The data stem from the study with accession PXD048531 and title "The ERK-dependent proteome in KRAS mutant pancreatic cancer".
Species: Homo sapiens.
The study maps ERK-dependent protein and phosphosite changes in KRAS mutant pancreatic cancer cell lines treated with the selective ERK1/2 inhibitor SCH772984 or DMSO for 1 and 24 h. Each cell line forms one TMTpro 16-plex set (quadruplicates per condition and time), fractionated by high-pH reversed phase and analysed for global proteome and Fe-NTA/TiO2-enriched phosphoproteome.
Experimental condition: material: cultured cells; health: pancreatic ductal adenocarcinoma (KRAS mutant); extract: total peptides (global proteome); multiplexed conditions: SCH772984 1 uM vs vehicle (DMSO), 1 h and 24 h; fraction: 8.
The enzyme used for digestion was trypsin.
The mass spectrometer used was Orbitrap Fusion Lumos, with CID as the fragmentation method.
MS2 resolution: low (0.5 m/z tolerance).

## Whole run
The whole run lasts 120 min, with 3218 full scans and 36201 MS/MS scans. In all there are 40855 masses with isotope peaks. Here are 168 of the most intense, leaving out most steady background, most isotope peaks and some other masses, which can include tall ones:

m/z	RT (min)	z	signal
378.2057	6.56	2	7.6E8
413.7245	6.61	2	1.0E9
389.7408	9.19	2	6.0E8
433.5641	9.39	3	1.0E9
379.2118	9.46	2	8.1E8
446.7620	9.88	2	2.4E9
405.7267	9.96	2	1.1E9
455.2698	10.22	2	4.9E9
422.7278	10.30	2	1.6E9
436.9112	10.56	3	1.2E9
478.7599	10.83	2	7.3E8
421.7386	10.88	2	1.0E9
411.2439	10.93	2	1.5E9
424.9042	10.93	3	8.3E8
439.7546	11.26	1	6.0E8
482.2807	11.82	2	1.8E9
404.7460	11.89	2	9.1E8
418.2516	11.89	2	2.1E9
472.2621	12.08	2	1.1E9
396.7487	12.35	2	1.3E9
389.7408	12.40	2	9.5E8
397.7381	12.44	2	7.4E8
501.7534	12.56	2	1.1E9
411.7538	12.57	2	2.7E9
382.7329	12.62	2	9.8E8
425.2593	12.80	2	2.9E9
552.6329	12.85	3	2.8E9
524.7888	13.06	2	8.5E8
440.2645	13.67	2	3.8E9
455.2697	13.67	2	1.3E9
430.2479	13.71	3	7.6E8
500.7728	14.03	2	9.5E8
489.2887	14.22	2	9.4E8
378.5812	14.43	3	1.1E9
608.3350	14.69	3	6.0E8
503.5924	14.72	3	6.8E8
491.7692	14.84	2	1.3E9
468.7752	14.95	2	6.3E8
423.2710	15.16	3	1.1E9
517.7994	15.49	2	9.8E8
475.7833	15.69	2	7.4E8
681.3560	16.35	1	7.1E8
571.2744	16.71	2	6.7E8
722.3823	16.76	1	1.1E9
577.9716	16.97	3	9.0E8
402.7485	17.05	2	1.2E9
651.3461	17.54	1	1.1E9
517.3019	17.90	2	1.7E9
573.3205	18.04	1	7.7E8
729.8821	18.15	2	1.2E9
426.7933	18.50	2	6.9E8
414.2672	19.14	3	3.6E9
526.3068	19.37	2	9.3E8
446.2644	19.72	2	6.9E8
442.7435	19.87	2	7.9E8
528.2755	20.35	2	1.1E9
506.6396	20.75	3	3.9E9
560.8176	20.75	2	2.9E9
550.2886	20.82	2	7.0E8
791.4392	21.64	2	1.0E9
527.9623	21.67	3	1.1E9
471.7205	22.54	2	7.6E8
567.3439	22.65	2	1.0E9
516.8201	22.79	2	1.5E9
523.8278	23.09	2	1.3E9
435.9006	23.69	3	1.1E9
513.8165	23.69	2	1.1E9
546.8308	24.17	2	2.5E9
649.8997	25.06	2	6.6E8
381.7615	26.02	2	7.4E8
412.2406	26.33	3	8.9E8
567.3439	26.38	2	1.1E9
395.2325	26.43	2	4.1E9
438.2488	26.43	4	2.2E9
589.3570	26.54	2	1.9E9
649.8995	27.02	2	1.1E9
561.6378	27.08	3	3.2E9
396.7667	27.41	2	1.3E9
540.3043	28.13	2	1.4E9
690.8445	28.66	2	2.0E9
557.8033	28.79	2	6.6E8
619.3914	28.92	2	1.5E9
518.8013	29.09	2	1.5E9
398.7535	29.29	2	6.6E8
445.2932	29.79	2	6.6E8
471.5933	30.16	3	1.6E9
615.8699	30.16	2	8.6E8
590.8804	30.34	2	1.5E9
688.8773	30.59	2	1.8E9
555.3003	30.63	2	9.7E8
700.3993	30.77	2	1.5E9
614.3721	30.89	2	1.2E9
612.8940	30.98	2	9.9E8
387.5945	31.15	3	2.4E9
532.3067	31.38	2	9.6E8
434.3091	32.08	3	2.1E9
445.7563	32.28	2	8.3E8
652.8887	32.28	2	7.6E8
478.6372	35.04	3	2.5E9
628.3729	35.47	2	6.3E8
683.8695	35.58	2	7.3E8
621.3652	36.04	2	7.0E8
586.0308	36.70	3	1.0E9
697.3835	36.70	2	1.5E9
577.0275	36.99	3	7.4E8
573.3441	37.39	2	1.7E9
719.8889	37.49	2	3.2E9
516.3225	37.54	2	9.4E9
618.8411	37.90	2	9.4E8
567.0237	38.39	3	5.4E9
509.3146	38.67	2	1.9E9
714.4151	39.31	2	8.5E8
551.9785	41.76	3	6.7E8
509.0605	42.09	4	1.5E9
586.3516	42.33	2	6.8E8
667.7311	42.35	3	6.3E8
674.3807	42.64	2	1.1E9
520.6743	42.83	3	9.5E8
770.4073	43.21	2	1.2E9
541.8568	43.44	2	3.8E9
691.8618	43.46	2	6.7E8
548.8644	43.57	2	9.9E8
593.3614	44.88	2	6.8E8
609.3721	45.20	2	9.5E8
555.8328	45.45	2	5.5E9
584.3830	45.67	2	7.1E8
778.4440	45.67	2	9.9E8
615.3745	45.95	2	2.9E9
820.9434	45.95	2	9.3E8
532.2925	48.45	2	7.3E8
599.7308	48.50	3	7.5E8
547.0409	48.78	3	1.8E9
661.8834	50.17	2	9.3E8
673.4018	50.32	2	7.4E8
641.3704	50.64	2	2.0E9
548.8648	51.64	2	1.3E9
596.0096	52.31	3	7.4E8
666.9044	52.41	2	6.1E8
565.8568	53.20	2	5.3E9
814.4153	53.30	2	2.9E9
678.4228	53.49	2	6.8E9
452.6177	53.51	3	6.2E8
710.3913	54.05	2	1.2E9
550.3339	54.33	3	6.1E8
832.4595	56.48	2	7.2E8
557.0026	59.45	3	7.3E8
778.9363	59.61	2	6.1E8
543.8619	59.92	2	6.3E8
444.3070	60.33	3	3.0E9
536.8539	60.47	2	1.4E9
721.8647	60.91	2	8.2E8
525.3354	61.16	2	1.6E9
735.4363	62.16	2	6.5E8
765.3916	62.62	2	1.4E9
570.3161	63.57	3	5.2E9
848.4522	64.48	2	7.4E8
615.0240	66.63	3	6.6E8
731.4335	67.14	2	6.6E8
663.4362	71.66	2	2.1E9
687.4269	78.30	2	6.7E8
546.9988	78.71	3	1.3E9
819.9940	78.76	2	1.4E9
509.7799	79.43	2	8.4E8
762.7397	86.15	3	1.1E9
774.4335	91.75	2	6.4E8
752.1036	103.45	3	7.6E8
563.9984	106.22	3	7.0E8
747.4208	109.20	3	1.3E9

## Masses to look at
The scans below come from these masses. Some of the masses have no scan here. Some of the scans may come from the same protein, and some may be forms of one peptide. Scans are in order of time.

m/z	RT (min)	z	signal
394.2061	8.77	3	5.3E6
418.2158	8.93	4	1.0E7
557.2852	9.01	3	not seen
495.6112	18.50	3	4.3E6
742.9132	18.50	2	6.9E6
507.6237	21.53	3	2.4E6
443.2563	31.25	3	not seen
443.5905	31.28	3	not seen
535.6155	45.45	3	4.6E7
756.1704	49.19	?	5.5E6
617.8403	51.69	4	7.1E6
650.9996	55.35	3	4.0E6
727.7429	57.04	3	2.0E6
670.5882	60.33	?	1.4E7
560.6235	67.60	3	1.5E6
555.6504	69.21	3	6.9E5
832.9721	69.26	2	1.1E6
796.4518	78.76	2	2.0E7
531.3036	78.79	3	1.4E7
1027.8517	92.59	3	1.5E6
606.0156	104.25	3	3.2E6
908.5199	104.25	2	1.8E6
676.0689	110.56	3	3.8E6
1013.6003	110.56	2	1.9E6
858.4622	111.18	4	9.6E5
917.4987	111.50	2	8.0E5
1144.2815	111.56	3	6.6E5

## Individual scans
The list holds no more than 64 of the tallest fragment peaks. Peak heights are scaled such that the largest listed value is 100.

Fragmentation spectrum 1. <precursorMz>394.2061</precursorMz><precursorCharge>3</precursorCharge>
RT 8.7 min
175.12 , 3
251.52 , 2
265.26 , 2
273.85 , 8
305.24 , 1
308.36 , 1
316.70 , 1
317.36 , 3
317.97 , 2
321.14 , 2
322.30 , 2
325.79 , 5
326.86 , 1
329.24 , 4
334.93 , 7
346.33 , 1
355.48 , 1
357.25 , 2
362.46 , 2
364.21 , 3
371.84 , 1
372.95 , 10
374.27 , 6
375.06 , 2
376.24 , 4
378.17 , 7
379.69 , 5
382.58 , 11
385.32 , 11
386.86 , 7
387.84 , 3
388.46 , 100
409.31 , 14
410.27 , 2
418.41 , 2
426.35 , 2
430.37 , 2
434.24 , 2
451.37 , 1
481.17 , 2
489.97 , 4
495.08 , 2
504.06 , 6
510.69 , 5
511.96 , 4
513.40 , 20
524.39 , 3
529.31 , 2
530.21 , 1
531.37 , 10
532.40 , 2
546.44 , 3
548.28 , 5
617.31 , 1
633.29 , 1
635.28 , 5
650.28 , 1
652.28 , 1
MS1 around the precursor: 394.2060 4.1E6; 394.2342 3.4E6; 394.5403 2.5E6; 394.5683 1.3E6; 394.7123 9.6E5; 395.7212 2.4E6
Best hit: (tmtpro)-ENSHSFR - 99%
Protein: Cell cycle progression protein 1 (CCPG1, Q9ULG6) (or a close relative)
Annotation:
m/z 175.12: y1
m/z 273.85: y4++
m/z 317.36: y5++
m/z 374.27: y6++
m/z 386.86: b4++
m/z 388.46: parent-H2O+++
m/z 409.31: y3
m/z 410.27: y3 iso1
m/z 430.37: b5++
m/z 434.24: b1
m/z 531.37: b2-NH3
m/z 532.40: b2-NH3 iso1
m/z 548.28: b2
m/z 635.28: b3

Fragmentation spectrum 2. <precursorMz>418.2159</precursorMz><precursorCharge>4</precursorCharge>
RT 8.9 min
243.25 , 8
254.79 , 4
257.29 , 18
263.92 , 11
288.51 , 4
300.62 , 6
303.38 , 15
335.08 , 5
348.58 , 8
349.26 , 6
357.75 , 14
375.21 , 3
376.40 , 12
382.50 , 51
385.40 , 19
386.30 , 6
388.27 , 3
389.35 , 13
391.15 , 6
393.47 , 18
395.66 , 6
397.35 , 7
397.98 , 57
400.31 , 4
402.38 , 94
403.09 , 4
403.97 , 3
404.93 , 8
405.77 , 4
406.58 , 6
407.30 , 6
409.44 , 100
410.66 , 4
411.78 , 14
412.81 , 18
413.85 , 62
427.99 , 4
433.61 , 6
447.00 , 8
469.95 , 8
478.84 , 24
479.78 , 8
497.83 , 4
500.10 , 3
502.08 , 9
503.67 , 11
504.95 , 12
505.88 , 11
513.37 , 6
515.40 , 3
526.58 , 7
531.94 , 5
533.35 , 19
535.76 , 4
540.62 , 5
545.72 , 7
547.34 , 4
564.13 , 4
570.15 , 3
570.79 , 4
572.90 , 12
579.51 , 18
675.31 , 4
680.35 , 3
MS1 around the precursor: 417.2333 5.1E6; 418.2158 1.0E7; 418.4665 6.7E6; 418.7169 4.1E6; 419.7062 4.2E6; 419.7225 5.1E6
Best hit: (tmtpro)-AHSNPM(ox)ADHTLR - 99%
Protein: tRNA (guanine-N(7)-)-methyltransferase (METTL1, Q9UBP6)
Annotation:
m/z 257.29: b2++
m/z 263.92: y4++
m/z 357.75: b4++ or y9+++
m/z 376.40: b1
m/z 389.35: y3
m/z 413.85: parent-H2O++++
m/z 478.84: y8++
m/z 513.37: b2
m/z 572.90: b8++
m/z 579.51: y10++

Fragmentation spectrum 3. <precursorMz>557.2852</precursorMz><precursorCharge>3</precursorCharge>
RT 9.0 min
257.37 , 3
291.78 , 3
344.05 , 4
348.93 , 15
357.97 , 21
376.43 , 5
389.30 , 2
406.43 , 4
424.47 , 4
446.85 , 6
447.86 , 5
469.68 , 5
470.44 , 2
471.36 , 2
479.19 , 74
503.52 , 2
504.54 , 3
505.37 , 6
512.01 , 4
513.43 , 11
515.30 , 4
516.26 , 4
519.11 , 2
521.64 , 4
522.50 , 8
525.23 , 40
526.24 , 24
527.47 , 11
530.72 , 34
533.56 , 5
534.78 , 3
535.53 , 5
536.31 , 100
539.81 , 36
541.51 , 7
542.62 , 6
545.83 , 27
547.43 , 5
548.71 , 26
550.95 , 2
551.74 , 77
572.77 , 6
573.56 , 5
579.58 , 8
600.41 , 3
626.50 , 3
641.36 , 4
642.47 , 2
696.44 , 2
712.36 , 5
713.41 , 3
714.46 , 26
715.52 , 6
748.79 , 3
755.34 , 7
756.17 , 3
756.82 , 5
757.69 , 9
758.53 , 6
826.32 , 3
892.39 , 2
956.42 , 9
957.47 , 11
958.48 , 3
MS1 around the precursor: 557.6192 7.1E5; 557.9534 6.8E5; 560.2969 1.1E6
Same neutral mass as scan 2, in a different charge state and at about the same time. Shared peaks include that scan's b2, y3, y8++ and y10++.
Best hit: (tmtpro)-AHSNPM(ox)ADHTLR - 99%
Protein: tRNA (guanine-N(7)-)-methyltransferase (METTL1, Q9UBP6)
Annotation:
m/z 357.97: b4++
m/z 389.30: y3
m/z 479.19: y8++
m/z 513.43: b2
m/z 515.30: b7++
m/z 551.74: parent-H2O+++
m/z 579.58: y10++
m/z 600.41: b3
m/z 712.36: y6
m/z 714.46: b4
m/z 715.52: b4 iso1
m/z 956.42: y8

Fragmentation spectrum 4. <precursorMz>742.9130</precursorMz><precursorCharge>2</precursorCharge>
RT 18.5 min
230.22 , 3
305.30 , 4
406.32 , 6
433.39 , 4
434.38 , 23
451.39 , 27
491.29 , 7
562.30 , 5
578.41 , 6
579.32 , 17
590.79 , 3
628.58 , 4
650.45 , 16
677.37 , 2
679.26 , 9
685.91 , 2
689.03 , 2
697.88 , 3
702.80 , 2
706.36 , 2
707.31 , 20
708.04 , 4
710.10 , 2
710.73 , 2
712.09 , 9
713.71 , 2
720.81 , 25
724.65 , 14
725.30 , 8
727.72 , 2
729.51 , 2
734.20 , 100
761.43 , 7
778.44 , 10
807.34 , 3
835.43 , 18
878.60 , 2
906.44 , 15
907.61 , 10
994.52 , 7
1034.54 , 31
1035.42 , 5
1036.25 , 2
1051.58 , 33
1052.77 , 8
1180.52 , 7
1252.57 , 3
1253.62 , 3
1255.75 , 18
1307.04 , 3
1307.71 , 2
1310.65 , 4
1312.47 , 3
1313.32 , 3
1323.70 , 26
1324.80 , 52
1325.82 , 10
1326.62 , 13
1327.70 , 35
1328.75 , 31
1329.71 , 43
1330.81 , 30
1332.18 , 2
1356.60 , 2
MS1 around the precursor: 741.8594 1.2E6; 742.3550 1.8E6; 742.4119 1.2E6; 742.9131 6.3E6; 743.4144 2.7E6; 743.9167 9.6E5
Best hit: (tmtpro)-EGSEQAQK(tmtpro) - 99%
Protein: Choline kinase alpha (CHKA, P35790)
Annotation:
m/z 406.32: a1
m/z 433.39: y1-H2O
m/z 434.38: b1
m/z 451.39: y1
m/z 491.29: b2
m/z 562.30: y2-NH3
m/z 578.41: b3
m/z 579.32: y2
m/z 650.45: y3
m/z 707.31: b4
m/z 734.20: parent-H2O++
m/z 761.43: y4-NH3
m/z 778.44: y4
m/z 807.34: a5
m/z 835.43: b5
m/z 906.44: b6
m/z 994.52: y6
m/z 1034.54: b7
m/z 1035.42: b7 iso1
m/z 1051.58: y7
m/z 1052.77: y7 iso1

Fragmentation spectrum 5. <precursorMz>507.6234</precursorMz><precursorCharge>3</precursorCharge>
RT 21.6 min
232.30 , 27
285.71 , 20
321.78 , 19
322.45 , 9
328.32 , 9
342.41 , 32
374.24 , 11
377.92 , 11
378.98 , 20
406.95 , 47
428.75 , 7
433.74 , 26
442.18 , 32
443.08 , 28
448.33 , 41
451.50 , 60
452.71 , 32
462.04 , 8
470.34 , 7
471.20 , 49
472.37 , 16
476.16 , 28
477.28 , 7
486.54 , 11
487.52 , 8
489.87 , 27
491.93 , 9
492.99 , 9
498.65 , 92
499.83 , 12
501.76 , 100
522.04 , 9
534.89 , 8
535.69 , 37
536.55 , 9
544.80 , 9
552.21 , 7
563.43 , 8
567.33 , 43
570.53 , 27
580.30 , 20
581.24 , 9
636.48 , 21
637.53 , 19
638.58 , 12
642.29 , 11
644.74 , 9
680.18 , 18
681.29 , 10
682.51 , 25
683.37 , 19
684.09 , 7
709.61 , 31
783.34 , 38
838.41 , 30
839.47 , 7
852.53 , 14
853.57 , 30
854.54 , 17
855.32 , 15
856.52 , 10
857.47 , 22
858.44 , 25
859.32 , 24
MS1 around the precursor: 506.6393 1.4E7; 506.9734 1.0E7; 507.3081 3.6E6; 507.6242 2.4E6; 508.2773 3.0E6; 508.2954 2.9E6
Best hit: (tmtpro)-QHLEEEK(tmtpro) - 99%
Protein: Cell cycle progression protein 1 (CCPG1, Q9ULG6)
Annotation:
m/z 342.41: b3++
m/z 406.95: b4++
m/z 451.50: y1
m/z 471.20: b5++
m/z 501.76: parent-H2O+++
m/z 563.43: y2-NH3
m/z 570.53: b2
m/z 709.61: y3

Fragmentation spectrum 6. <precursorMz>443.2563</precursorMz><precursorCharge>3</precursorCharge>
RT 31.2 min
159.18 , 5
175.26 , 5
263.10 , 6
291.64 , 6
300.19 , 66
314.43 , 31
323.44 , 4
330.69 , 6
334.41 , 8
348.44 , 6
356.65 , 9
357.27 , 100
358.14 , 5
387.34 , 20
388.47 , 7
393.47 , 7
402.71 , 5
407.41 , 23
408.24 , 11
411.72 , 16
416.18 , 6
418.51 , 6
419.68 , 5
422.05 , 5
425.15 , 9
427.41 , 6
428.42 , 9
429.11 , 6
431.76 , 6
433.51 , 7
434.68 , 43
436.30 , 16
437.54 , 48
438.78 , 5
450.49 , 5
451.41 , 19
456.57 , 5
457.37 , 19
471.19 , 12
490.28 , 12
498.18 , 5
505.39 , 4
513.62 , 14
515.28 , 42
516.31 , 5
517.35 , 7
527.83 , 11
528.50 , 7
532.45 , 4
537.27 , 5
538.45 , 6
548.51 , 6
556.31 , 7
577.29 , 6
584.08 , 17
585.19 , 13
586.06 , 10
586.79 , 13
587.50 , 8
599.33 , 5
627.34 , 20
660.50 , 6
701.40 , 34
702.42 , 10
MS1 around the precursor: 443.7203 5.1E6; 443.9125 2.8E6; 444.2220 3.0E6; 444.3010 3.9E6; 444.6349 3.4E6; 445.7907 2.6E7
Best hit: (tmtpro)-QGHWQIVR - 99%
Protein: Protein TANC1 (TANC1, Q9C0D5)
Annotation:
m/z 314.43: b3++
m/z 387.34: y3
m/z 407.41: b4++
m/z 437.54: parent-H2O+++
m/z 471.19: b5++
m/z 490.28: b2
m/z 515.28: y4
m/z 516.31: y4 iso1
m/z 527.83: b6++
m/z 577.29: b7++
m/z 599.33: a3
m/z 627.34: b3
m/z 701.40: y5
m/z 702.42: y5 iso1

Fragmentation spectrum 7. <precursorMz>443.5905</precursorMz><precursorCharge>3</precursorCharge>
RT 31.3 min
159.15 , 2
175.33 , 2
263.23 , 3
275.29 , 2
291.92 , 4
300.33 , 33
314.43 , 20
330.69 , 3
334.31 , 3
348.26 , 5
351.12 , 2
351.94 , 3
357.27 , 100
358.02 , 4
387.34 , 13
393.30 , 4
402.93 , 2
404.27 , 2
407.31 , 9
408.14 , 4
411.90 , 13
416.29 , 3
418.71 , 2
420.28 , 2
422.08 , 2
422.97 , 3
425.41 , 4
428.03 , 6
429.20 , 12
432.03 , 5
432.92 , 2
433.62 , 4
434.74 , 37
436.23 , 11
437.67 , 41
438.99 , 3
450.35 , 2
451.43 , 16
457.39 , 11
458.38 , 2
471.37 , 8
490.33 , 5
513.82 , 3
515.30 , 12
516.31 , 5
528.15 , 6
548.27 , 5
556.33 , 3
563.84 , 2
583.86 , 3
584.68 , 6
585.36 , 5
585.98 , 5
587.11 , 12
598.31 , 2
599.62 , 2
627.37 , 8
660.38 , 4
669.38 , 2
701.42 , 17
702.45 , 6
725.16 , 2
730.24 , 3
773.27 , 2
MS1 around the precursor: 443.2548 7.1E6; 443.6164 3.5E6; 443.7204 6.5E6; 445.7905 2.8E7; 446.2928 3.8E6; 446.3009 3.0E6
Best hit: (tmtpro)-QGHWQIVR at M+1 - 99%
Protein: Protein TANC1 (TANC1, Q9C0D5)
Annotation:
m/z 159.15: immonium W
m/z 314.43: b3++
m/z 387.34: y3
m/z 407.31: b4++
m/z 437.67: parent-H2O+++
m/z 471.37: b5++
m/z 490.33: b2
m/z 515.30: y4
m/z 516.31: y4 iso1
m/z 627.37: b3
m/z 701.42: y5
m/z 702.45: y5 iso1

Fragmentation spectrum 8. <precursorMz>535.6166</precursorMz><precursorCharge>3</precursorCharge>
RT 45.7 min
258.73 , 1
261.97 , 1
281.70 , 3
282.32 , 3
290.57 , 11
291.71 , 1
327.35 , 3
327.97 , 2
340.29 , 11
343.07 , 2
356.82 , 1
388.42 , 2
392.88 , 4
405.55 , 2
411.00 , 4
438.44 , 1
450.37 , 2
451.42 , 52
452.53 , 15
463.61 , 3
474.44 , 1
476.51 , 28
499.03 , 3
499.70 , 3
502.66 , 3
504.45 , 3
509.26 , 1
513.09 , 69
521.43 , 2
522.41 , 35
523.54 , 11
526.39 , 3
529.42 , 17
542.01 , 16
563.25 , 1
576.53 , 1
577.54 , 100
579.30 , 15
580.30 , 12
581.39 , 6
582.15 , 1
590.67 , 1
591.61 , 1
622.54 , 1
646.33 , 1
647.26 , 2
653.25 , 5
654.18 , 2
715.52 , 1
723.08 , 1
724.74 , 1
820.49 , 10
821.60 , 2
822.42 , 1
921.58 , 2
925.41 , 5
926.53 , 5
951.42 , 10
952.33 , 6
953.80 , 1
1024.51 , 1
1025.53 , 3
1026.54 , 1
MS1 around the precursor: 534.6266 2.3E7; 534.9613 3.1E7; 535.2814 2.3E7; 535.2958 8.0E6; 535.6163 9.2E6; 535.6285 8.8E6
Best hit: (tmtpro)-M(ox)EVDTEEK(tmtpro) - 70% / (tmtpro)-QEEEMMAK(tmtpro) at M+1 - 15% / something else - 15%
The evidence is split between these peptides.
Protein: Myelin transcription factor 1-like protein (MYT1L, Q9UL68), if the peptide is right
Annotation (first sequence):
m/z 451.42: y1
m/z 452.53: y1 iso1
m/z 463.61: y5++
m/z 513.09: y6++
m/z 577.54: y7++
m/z 925.41: y5
m/z 1025.53: b6
m/z 1026.54: b6 iso1

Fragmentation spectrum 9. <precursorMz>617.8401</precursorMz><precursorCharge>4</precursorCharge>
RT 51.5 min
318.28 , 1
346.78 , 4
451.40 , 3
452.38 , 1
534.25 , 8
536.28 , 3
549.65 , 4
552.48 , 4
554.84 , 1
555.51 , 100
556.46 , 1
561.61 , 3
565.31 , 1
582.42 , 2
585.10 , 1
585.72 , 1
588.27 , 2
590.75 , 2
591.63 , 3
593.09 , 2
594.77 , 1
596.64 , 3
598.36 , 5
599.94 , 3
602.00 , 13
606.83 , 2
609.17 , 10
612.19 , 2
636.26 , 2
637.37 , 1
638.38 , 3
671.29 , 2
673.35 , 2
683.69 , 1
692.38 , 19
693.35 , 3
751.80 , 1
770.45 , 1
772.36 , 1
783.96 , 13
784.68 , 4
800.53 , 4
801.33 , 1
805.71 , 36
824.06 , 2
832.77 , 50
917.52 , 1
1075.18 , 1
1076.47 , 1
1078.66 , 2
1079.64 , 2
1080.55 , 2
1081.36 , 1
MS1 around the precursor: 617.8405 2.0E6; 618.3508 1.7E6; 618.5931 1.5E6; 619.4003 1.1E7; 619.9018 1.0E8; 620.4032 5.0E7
Best hit: (tmtpro)-AC(cam)VGLPPQNHM(ox)LLEHK(tmtpro) - 99%
Protein: Inositol-3-phosphate synthase 1 (ISYNA1, Q9NPH2)
Annotation:
m/z 451.40: y1
m/z 536.28: b2
m/z 555.51: y11+++ or b8-H2O++
m/z 692.38: b4
m/z 693.35: b4 iso1
m/z 783.96: y10++
m/z 805.71: b5
m/z 832.77: y11++

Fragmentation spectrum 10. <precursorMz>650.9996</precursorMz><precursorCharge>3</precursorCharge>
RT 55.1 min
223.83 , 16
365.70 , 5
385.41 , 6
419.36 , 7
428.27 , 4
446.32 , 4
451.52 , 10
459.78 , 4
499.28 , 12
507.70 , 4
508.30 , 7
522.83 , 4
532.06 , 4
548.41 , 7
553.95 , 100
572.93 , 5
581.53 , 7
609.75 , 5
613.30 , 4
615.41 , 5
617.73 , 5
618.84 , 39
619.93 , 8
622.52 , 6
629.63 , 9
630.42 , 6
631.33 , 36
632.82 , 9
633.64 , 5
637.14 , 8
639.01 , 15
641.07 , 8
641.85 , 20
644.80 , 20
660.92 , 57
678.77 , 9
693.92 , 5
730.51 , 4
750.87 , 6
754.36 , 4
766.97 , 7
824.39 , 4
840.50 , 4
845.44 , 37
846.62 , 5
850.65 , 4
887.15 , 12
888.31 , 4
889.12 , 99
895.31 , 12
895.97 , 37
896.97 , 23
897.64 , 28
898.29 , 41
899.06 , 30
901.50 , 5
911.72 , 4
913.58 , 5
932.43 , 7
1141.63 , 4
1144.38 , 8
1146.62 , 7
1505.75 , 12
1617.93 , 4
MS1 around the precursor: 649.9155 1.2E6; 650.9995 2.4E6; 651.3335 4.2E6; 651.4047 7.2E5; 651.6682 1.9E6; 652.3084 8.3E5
Best hit: (tmtpro)-NPDVDTSFLPDRDR - 99%
Protein: Protein FAM50A (FAM50A, Q14320) (or a close relative)
Annotation:
m/z 223.83: y3++
m/z 419.36: b1
m/z 428.27: y3-H2O
m/z 446.32: y3
m/z 459.78: y7++
m/z 499.28: b2-NH3
m/z 508.30: b7-H2O++
m/z 553.95: y9++
m/z 613.30: b3-H2O
m/z 631.33: b3
m/z 660.92: y11++
m/z 730.51: b4
m/z 754.36: y6-NH3
m/z 766.97: y13++
m/z 845.44: b5
m/z 846.62: b5 iso1
m/z 889.12: b13++
m/z 901.50: y7-NH3
m/z 1505.75: b11

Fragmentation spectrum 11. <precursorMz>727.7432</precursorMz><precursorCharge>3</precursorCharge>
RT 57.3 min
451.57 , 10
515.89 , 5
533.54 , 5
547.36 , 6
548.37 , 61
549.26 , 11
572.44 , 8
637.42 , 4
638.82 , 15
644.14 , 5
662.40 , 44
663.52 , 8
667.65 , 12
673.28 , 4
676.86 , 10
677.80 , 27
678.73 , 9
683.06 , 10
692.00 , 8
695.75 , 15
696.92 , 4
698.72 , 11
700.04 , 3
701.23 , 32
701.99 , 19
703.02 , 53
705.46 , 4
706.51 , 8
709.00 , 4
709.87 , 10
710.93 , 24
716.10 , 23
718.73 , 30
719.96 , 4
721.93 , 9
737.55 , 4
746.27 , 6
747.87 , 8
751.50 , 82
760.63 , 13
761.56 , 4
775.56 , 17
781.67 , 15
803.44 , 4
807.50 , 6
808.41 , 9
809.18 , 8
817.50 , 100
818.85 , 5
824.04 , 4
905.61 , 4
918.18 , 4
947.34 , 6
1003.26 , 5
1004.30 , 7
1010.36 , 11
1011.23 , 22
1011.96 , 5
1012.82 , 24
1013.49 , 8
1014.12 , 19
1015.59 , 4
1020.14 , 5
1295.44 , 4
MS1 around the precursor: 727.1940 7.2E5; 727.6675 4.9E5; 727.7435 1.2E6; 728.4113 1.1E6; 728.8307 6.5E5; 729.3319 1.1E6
Best hit: (tmtpro)-HGLTYATIDGSVNPK(tmtpro) - 99%
Protein: Transcription termination factor 2 (TTF2, Q9UNY4)
Annotation:
m/z 548.37: y2
m/z 549.26: y2 iso1
m/z 572.44: b8-H2O++
m/z 638.82: b9++
m/z 662.40: y3
m/z 663.52: y3 iso1
m/z 667.65: b10++
m/z 710.93: b11++
m/z 721.93: parent-H2O+++
m/z 751.50: b12-H2O++
m/z 760.63: b12++
m/z 808.41: b13-H2O++
m/z 817.50: b13++
m/z 905.61: y6
m/z 947.34: b6

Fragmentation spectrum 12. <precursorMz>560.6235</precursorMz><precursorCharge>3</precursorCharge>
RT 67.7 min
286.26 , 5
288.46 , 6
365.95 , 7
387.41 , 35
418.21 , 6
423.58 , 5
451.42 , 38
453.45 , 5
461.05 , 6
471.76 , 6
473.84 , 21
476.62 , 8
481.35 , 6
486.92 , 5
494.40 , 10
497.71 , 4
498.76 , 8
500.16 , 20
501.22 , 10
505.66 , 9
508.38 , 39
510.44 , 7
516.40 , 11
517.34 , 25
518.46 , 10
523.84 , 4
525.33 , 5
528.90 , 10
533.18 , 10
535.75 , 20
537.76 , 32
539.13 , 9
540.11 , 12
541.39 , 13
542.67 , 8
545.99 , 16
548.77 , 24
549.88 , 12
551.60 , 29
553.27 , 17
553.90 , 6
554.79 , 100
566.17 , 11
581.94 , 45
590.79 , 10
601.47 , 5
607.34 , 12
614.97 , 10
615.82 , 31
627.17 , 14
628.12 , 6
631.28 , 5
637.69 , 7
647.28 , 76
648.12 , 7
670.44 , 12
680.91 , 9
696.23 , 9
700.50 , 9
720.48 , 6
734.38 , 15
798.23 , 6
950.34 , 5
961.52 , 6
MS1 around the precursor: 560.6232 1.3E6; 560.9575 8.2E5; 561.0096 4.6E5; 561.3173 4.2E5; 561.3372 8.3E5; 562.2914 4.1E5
Best hit: (tmtpro)-NPDVDTSFLPDR - 99%
Protein: Protein FAM50A (FAM50A, Q14320) (or a close relative)
Annotation:
m/z 387.41: y3
m/z 418.21: y7++
m/z 473.84: b6++
m/z 500.16: y4
m/z 508.38: b7-H2O++
m/z 516.40: b2
m/z 517.34: b7++
m/z 525.33: y9++
m/z 554.79: parent-H2O+++
m/z 581.94: b8-H2O++
m/z 590.79: b8++
m/z 647.28: y5
m/z 648.12: y5 iso1
m/z 696.23: b10++
m/z 734.38: y6
m/z 950.34: y8

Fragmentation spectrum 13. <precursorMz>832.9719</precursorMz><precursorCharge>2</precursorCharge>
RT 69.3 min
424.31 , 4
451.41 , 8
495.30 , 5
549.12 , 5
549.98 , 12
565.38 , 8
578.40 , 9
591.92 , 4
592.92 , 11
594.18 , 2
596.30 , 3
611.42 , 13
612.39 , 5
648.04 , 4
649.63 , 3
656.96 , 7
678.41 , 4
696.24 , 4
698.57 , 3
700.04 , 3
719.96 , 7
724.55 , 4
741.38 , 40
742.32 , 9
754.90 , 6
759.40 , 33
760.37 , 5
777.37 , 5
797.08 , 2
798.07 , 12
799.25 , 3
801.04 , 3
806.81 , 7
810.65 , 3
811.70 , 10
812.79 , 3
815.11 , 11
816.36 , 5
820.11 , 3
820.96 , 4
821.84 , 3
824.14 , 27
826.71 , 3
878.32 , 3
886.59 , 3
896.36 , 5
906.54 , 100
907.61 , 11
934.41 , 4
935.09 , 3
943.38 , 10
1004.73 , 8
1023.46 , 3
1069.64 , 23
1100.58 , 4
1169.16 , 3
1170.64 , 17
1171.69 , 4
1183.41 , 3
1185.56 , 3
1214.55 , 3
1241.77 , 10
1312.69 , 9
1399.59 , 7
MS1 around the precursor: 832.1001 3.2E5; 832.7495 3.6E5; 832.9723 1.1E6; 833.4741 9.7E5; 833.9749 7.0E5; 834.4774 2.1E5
Best hit: VGPVAATYPMLNK(tmtpro) - 99%
Protein: Inositol-3-phosphate synthase 1 (ISYNA1, Q9NPH2)
Annotation:
m/z 424.31: b5
m/z 451.41: y1
m/z 495.30: b6
m/z 565.38: y2
m/z 578.40: b7-H2O
m/z 596.30: b7
m/z 656.96: y9++
m/z 678.41: y3
m/z 741.38: b8-H2O
m/z 742.32: b8-H2O iso1
m/z 754.90: y11++
m/z 759.40: b8
m/z 760.37: b8 iso1
m/z 824.14: parent-H2O++
m/z 906.54: y5
m/z 907.61: y5 iso1
m/z 1069.64: y6
m/z 1100.58: b11
m/z 1170.64: y7
m/z 1171.69: y7 iso1
m/z 1214.55: b12
m/z 1241.77: y8
m/z 1312.69: y9

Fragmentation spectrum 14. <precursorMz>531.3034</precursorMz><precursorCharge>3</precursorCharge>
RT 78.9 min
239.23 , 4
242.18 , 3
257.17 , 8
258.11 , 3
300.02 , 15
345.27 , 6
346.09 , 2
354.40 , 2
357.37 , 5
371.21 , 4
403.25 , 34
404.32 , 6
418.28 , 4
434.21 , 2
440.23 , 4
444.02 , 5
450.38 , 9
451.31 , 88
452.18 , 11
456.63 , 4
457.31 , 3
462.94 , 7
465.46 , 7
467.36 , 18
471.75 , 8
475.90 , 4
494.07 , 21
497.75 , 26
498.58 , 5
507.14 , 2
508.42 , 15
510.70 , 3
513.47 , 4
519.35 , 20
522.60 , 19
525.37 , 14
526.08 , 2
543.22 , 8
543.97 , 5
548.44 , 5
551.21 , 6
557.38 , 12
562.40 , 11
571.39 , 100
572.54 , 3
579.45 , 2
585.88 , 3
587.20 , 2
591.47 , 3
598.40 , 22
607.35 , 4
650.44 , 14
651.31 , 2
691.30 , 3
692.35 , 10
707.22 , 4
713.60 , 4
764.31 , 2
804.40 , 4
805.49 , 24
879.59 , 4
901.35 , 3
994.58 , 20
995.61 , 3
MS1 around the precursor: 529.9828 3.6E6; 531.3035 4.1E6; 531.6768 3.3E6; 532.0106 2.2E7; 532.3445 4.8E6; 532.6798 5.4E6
Best hit: (tmtpro)-VFVGGDDFK(tmtpro) - 99%
Protein: Inositol-3-phosphate synthase 1 (ISYNA1, Q9NPH2)
Annotation:
m/z 300.02: y2++
m/z 451.31: y1
m/z 452.18: y1 iso1
m/z 471.75: y6++
m/z 497.75: b7++
m/z 525.37: parent-H2O+++
m/z 562.40: b8-H2O++
m/z 571.39: b8++
m/z 598.40: y2
m/z 650.44: b3
m/z 651.31: b3 iso1
m/z 879.59: b6
m/z 994.58: b7
m/z 995.61: b7 iso1

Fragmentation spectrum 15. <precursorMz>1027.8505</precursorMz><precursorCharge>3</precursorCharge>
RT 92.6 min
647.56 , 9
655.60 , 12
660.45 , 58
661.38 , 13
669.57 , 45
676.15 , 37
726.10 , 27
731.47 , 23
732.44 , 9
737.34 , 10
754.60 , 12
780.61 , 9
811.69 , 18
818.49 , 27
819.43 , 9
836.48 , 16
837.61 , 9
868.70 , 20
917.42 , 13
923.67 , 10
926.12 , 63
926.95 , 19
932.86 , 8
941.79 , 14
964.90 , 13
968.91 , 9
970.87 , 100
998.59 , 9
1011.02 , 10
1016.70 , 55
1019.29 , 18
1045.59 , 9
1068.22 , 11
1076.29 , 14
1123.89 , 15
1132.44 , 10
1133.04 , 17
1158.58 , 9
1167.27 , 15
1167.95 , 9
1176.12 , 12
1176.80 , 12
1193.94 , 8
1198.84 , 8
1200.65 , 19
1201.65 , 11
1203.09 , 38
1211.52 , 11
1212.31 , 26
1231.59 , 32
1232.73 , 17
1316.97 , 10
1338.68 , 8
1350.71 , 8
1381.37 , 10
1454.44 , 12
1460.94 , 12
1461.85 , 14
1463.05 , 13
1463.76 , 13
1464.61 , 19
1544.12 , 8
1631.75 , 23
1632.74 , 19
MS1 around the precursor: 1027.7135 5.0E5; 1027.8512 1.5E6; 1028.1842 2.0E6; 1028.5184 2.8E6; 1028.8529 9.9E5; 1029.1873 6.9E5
Best hit: (tmtpro)-TMSIVSYNHLGNNDGENLSAPLQFR - 99%
Protein: Inositol-3-phosphate synthase 1 (ISYNA1, Q9NPH2)
Annotation:
m/z 660.45: y5
m/z 661.38: y5 iso1
m/z 669.57: b9++
m/z 726.10: b10++
m/z 731.47: y6
m/z 732.44: y6 iso1
m/z 754.60: b11++
m/z 811.69: b12++
m/z 818.49: y7
m/z 819.43: y7 iso1
m/z 836.48: b5
m/z 837.61: b5 iso1
m/z 868.70: b13++
m/z 923.67: b6
m/z 926.12: b14++
m/z 941.79: y17++
m/z 998.59: y18++
m/z 1019.29: b16++
m/z 1045.59: y9
m/z 1076.29: b17++
m/z 1133.04: b18++
m/z 1167.27: b19-H2O++
m/z 1176.12: b19++
m/z 1200.65: b8
m/z 1201.65: b8 iso1
m/z 1211.52: b20++
m/z 1231.59: y11
m/z 1232.73: y11 iso1
m/z 1316.97: b22++
m/z 1338.68: y24++
m/z 1454.44: b24++
m/z 1631.75: y15
m/z 1632.74: y15 iso1

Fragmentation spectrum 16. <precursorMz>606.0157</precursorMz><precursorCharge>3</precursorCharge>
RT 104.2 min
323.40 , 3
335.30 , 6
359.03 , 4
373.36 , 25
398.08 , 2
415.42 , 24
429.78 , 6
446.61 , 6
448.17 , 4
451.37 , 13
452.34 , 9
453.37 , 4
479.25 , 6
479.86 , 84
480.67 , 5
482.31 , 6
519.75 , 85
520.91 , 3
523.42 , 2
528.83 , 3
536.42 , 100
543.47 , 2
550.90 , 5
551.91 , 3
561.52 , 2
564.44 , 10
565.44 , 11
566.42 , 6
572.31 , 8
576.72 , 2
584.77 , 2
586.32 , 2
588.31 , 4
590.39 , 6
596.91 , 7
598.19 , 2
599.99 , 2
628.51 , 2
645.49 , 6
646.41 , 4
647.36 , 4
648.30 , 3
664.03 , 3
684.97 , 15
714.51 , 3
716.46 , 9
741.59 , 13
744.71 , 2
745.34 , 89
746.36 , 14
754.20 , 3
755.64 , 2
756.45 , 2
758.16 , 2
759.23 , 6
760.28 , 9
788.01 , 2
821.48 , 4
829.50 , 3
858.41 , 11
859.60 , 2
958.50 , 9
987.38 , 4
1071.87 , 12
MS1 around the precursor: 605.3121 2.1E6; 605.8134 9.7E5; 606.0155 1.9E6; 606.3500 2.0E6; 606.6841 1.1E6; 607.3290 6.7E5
Best hit: (tmtpro)-QVLALELPEALC(cam)R - 99%
Protein: Peptide deformylase, mitochondrial (PDF, Q9HBH1)
Annotation:
m/z 335.30: y2
m/z 373.36: y6++
m/z 415.42: b5++
m/z 429.78: y7++
m/z 448.17: y3
m/z 479.86: b6++
m/z 536.42: b7++
m/z 550.90: y9++
m/z 586.32: y10++
m/z 645.49: b3
m/z 684.97: b10++
m/z 716.46: b4
m/z 741.59: b11++
m/z 745.34: y6
m/z 746.36: y6 iso1
m/z 829.50: b5
m/z 858.41: y7
m/z 859.60: y7 iso1
m/z 958.50: b6
m/z 987.38: y8
m/z 1071.87: b7

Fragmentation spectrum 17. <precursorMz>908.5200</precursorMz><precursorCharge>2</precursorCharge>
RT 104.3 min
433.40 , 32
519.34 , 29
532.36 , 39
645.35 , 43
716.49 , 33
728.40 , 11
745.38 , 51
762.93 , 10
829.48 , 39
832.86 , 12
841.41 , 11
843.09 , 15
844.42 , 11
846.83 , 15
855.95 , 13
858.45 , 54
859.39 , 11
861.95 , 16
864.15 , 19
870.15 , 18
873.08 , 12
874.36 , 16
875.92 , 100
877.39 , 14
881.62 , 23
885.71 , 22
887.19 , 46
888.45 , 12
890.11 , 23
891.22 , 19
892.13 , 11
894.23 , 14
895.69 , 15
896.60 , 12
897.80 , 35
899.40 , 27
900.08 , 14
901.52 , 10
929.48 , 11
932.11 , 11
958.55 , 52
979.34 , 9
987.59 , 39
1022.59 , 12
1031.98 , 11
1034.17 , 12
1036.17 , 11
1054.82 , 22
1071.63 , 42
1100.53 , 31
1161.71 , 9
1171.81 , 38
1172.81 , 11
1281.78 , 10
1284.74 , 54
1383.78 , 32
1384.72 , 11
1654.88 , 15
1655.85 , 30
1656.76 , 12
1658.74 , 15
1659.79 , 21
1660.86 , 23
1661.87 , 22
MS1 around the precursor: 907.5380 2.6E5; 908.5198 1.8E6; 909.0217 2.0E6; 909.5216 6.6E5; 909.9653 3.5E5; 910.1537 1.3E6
The same neutral mass as scan 16, in a different charge state and at about the same time. Shared peaks include that scan's b3, b4, b5, b6, b7, y6, y7 and y8.
Best hit: (tmtpro)-QVLALELPEALC(cam)R - 99%
Protein: Peptide deformylase, mitochondrial (PDF, Q9HBH1)
Annotation:
m/z 433.40: b1
m/z 519.34: y4
m/z 532.36: b2
m/z 645.35: b3
m/z 716.49: b4
m/z 728.40: y6-NH3
m/z 745.38: y6
m/z 829.48: b5
m/z 841.41: y7-NH3
m/z 858.45: y7
m/z 859.39: y7 iso1
m/z 899.40: parent-H2O++
m/z 958.55: b6
m/z 987.59: y8
m/z 1071.63: b7
m/z 1100.53: y9
m/z 1171.81: y10
m/z 1172.81: y10 iso1
m/z 1284.74: y11
m/z 1383.78: y12
m/z 1384.72: y12 iso1

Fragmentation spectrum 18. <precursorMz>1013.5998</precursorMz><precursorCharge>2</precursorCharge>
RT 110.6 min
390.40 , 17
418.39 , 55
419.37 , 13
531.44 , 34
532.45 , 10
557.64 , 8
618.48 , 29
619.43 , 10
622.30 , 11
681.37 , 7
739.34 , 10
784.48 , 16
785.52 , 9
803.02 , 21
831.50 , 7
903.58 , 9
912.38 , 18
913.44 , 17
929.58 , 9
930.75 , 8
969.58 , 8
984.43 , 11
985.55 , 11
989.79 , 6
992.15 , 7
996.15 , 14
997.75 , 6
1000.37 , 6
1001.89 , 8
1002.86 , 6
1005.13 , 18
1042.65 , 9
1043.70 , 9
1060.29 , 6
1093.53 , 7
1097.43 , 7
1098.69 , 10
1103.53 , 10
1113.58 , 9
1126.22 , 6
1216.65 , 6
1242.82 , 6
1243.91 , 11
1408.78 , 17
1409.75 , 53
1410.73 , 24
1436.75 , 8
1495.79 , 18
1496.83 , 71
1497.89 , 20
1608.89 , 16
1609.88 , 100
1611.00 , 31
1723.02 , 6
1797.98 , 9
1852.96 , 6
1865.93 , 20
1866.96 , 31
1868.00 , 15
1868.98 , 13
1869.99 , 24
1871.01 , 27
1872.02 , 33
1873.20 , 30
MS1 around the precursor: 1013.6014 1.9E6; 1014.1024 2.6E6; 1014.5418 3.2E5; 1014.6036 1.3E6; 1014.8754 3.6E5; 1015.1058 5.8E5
Best hit: (tmtpro)-IISPTLLAEYAYVLR - 99%
Protein: tRNA (guanine-N(7)-)-methyltransferase (METTL1, Q9UBP6)
Annotation:
m/z 390.40: a1
m/z 418.39: b1
m/z 419.37: b1 iso1
m/z 531.44: b2
m/z 532.45: b2 iso1
m/z 618.48: b3
m/z 619.43: b3 iso1
m/z 784.48: y6
m/z 785.52: y6 iso1
m/z 929.58: b6
m/z 984.43: y8
m/z 1042.65: b7
m/z 1242.82: b9
m/z 1408.78: y12
m/z 1495.79: y13
m/z 1608.89: y14

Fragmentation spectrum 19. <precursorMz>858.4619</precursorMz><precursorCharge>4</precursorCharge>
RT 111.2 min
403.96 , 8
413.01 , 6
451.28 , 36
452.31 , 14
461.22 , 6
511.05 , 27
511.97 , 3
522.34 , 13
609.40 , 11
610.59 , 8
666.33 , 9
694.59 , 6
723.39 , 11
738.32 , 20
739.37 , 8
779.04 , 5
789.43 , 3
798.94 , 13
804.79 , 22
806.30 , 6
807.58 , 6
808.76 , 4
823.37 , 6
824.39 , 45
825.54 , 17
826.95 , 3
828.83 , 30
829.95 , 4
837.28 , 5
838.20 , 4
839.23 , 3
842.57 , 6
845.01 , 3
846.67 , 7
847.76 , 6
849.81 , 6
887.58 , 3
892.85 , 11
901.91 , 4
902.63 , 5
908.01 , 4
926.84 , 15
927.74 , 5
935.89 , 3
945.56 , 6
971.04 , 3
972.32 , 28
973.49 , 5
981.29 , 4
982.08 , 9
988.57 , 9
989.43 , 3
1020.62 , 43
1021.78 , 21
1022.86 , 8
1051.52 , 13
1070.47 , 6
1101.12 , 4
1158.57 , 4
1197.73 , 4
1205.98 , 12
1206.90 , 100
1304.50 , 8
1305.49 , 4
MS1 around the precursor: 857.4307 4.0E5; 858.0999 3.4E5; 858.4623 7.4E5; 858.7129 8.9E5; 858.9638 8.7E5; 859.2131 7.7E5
Best hit: (tmtpro)-ASFITPVPGGVGPM(ox)TVAMLMQSTVESAK(tmtpro) - 35% / (tmtpro)-ASFITPVPGGVGPMTVAM(ox)LMQSTVESAK(tmtpro) - 30% / (tmtpro)-ASFITPVPGGVGPMTVAMLM(ox)QSTVESAK(tmtpro) - 25%
Same sequence; the site is what is uncertain.
Protein: C-1-tetrahydrofolate synthase, cytoplasmic (MTHFD1, P11586)
Annotation (first sequence):
m/z 451.28: y1
m/z 452.31: y1 iso1
m/z 522.34: y2
m/z 609.40: y3
m/z 723.39: b4
m/z 738.32: y4
m/z 739.37: y4 iso1
m/z 824.39: b5
m/z 825.54: b5 iso1
m/z 1020.62: b7
m/z 1021.78: b7 iso1
m/z 1051.52: y17++
m/z 1205.98: y21++

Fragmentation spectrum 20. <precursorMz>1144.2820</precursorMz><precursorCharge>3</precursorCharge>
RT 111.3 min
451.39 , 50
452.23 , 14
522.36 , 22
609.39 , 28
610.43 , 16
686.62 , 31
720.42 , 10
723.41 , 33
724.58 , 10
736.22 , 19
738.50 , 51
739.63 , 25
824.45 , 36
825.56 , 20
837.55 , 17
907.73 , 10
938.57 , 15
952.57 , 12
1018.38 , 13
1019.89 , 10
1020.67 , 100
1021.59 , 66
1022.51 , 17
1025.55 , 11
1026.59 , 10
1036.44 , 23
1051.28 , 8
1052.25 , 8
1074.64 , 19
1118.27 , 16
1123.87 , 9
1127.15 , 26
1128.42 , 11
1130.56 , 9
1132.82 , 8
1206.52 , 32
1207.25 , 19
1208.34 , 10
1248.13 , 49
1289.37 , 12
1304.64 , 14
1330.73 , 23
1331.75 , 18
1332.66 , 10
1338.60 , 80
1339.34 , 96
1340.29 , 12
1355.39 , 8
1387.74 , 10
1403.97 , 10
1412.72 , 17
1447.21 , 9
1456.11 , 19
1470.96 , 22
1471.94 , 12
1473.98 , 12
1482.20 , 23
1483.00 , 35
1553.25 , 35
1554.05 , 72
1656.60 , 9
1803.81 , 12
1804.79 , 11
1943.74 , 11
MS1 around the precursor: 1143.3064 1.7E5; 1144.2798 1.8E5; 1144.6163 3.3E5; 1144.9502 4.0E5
Best hit: (tmtpro)-ASFITPVPGGVGPMTVAMLM(ox)QSTVESAK(tmtpro) - 45% / (tmtpro)-ASFITPVPGGVGPMTVAM(ox)LMQSTVESAK(tmtpro) - 25% / (tmtpro)-ASFITPVPGGVGPM(ox)TVAMLMQSTVESAK(tmtpro) - 20%
Same sequence; the site is what is uncertain.
Protein: C-1-tetrahydrofolate synthase, cytoplasmic (MTHFD1, P11586)
Annotation (first sequence):
m/z 451.39: y1
m/z 452.23: y1 iso1
m/z 522.36: y2
m/z 609.39: y3
m/z 720.42: y4-H2O
m/z 723.41: b4
m/z 724.58: b4 iso1
m/z 738.50: y4
m/z 739.63: y4 iso1
m/z 824.45: b5
m/z 825.56: b5 iso1
m/z 837.55: y5
m/z 938.57: y6
m/z 1020.67: b7
m/z 1021.59: b7 iso1
m/z 1025.55: y7
m/z 1051.28: y17++
m/z 1130.56: b20-H2O++
m/z 1206.52: y21++
m/z 1304.64: y23++
m/z 1330.73: b11
m/z 1331.75: b11 iso1
m/z 1387.74: b12

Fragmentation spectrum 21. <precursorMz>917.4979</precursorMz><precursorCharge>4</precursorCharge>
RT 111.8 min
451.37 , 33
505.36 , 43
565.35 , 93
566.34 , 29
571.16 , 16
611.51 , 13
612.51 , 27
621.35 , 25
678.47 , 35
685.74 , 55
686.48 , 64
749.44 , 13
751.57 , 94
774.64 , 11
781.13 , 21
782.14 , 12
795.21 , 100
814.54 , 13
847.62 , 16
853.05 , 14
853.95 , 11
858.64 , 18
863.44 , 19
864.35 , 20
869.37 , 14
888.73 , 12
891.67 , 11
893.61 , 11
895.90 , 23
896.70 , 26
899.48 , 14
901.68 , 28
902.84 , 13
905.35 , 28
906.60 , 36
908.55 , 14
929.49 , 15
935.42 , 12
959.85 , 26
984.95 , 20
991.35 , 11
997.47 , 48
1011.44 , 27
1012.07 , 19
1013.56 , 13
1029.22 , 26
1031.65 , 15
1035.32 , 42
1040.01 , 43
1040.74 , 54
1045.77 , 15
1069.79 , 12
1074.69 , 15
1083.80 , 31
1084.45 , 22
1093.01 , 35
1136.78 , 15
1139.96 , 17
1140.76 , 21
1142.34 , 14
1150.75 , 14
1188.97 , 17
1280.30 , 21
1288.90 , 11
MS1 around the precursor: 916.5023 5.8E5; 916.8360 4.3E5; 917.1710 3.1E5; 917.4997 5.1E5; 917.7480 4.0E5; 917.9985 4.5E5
Best hit: (tmtpro)-TVPPAVTGITFLSGGQSEEEASIN(deam)LNAINK(tmtpro) - 35% / (tmtpro)-TVPPAVTGITFLSGGQSEEEASINLN(deam)AINK(tmtpro) - 35% / (tmtpro)-TVPPAVTGITFLSGGQ(deam)SEEEASINLNAINK(tmtpro) - 10% / something else - 20%
Same sequence; the site is what is uncertain.
Protein: Fructose-bisphosphate aldolase A (ALDOA, P04075), if the peptide is right
Annotation (first sequence):
m/z 451.37: y1
m/z 505.36: b2
m/z 565.35: y2
m/z 566.34: y2 iso1
m/z 678.47: y3
m/z 749.44: y4
m/z 863.44: y5
m/z 869.37: b6
m/z 959.85: b17++
m/z 1011.44: y16++
m/z 1040.01: y17++
m/z 1074.69: y7-NH3 or y18-H2O++
m/z 1083.80: y18++
m/z 1139.96: y19++
m/z 1140.76: b9
m/z 1188.97: b21++
m/z 1288.90: b23++

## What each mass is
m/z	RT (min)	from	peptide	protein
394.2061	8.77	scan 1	(tmtpro)-ENSHSFR	CCPG1 (or a close relative)
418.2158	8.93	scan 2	(tmtpro)-AHSNPM(ox)ADHTLR	METTL1
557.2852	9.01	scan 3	(tmtpro)-AHSNPM(ox)ADHTLR	METTL1
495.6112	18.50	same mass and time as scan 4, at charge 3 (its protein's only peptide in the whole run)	(tmtpro)-EGSEQAQK(tmtpro)	CHKA (rests on one peptide)
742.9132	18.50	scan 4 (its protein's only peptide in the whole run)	(tmtpro)-EGSEQAQK(tmtpro)	CHKA (rests on one peptide)
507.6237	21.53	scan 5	(tmtpro)-QHLEEEK(tmtpro)	CCPG1
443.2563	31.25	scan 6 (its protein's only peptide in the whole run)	(tmtpro)-QGHWQIVR	TANC1 (rests on one peptide)
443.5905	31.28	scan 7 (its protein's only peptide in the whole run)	(tmtpro)-QGHWQIVR at M+1	TANC1 (rests on one peptide)
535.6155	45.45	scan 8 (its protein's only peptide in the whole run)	(tmtpro)-M(ox)EVDTEEK(tmtpro) (uncertain)	MYT1L, if the peptide is right (rests on one peptide)
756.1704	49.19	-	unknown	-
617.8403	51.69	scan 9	(tmtpro)-AC(cam)VGLPPQNHM(ox)LLEHK(tmtpro)	ISYNA1
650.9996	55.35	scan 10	(tmtpro)-NPDVDTSFLPDRDR	FAM50A (or a close relative)
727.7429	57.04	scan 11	(tmtpro)-HGLTYATIDGSVNPK(tmtpro)	TTF2
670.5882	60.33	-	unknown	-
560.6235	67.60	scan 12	(tmtpro)-NPDVDTSFLPDR	FAM50A (or a close relative)
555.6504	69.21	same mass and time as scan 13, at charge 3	VGPVAATYPMLNK(tmtpro)	ISYNA1
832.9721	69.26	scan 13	VGPVAATYPMLNK(tmtpro)	ISYNA1
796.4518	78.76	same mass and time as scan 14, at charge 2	(tmtpro)-VFVGGDDFK(tmtpro)	ISYNA1
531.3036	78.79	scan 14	(tmtpro)-VFVGGDDFK(tmtpro)	ISYNA1
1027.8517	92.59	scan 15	(tmtpro)-TMSIVSYNHLGNNDGENLSAPLQFR	ISYNA1
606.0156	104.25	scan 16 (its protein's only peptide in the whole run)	(tmtpro)-QVLALELPEALC(cam)R	PDF (rests on one peptide)
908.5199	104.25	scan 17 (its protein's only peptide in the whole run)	(tmtpro)-QVLALELPEALC(cam)R	PDF (rests on one peptide)
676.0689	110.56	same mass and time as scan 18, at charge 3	(tmtpro)-IISPTLLAEYAYVLR	METTL1
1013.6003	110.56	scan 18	(tmtpro)-IISPTLLAEYAYVLR	METTL1
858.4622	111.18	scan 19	(tmtpro)-ASFITPVPGGVGPM(ox)TVAMLMQSTVESAK(tmtpro) (site uncertain)	MTHFD1
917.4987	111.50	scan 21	(tmtpro)-TVPPAVTGITFLSGGQSEEEASIN(deam)LNAINK(tmtpro) (only a guess)	ALDOA, if the peptide is right
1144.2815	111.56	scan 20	(tmtpro)-ASFITPVPGGVGPMTVAMLM(ox)QSTVESAK(tmtpro) (site uncertain)	MTHFD1

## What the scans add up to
- Scans 1 and 5: 2 peptides of Cell cycle progression protein 1 (CCPG1, Q9ULG6). These scans cover residues 356-362 and 620-626 of its 757 residues. 1 of the peptides could also come from a close relative.
- Scans 2, 3 and 18: 2 peptides of tRNA (guanine-N(7)-)-methyltransferase (METTL1, Q9UBP6). These scans cover residues 25-36 and 175-189 of its 276 residues.
- Scans 9, 13, 14 and 15: 4 peptides of Inositol-3-phosphate synthase 1 (ISYNA1, Q9NPH2). These scans cover residues 297-305, 326-350, 492-507 and 518-530 of its 558 residues.
- Scans 10 and 12: 2 peptides of Protein FAM50A (FAM50A, Q14320). These scans cover residues 159-172 of its 339 residues. Each could also come from a close relative.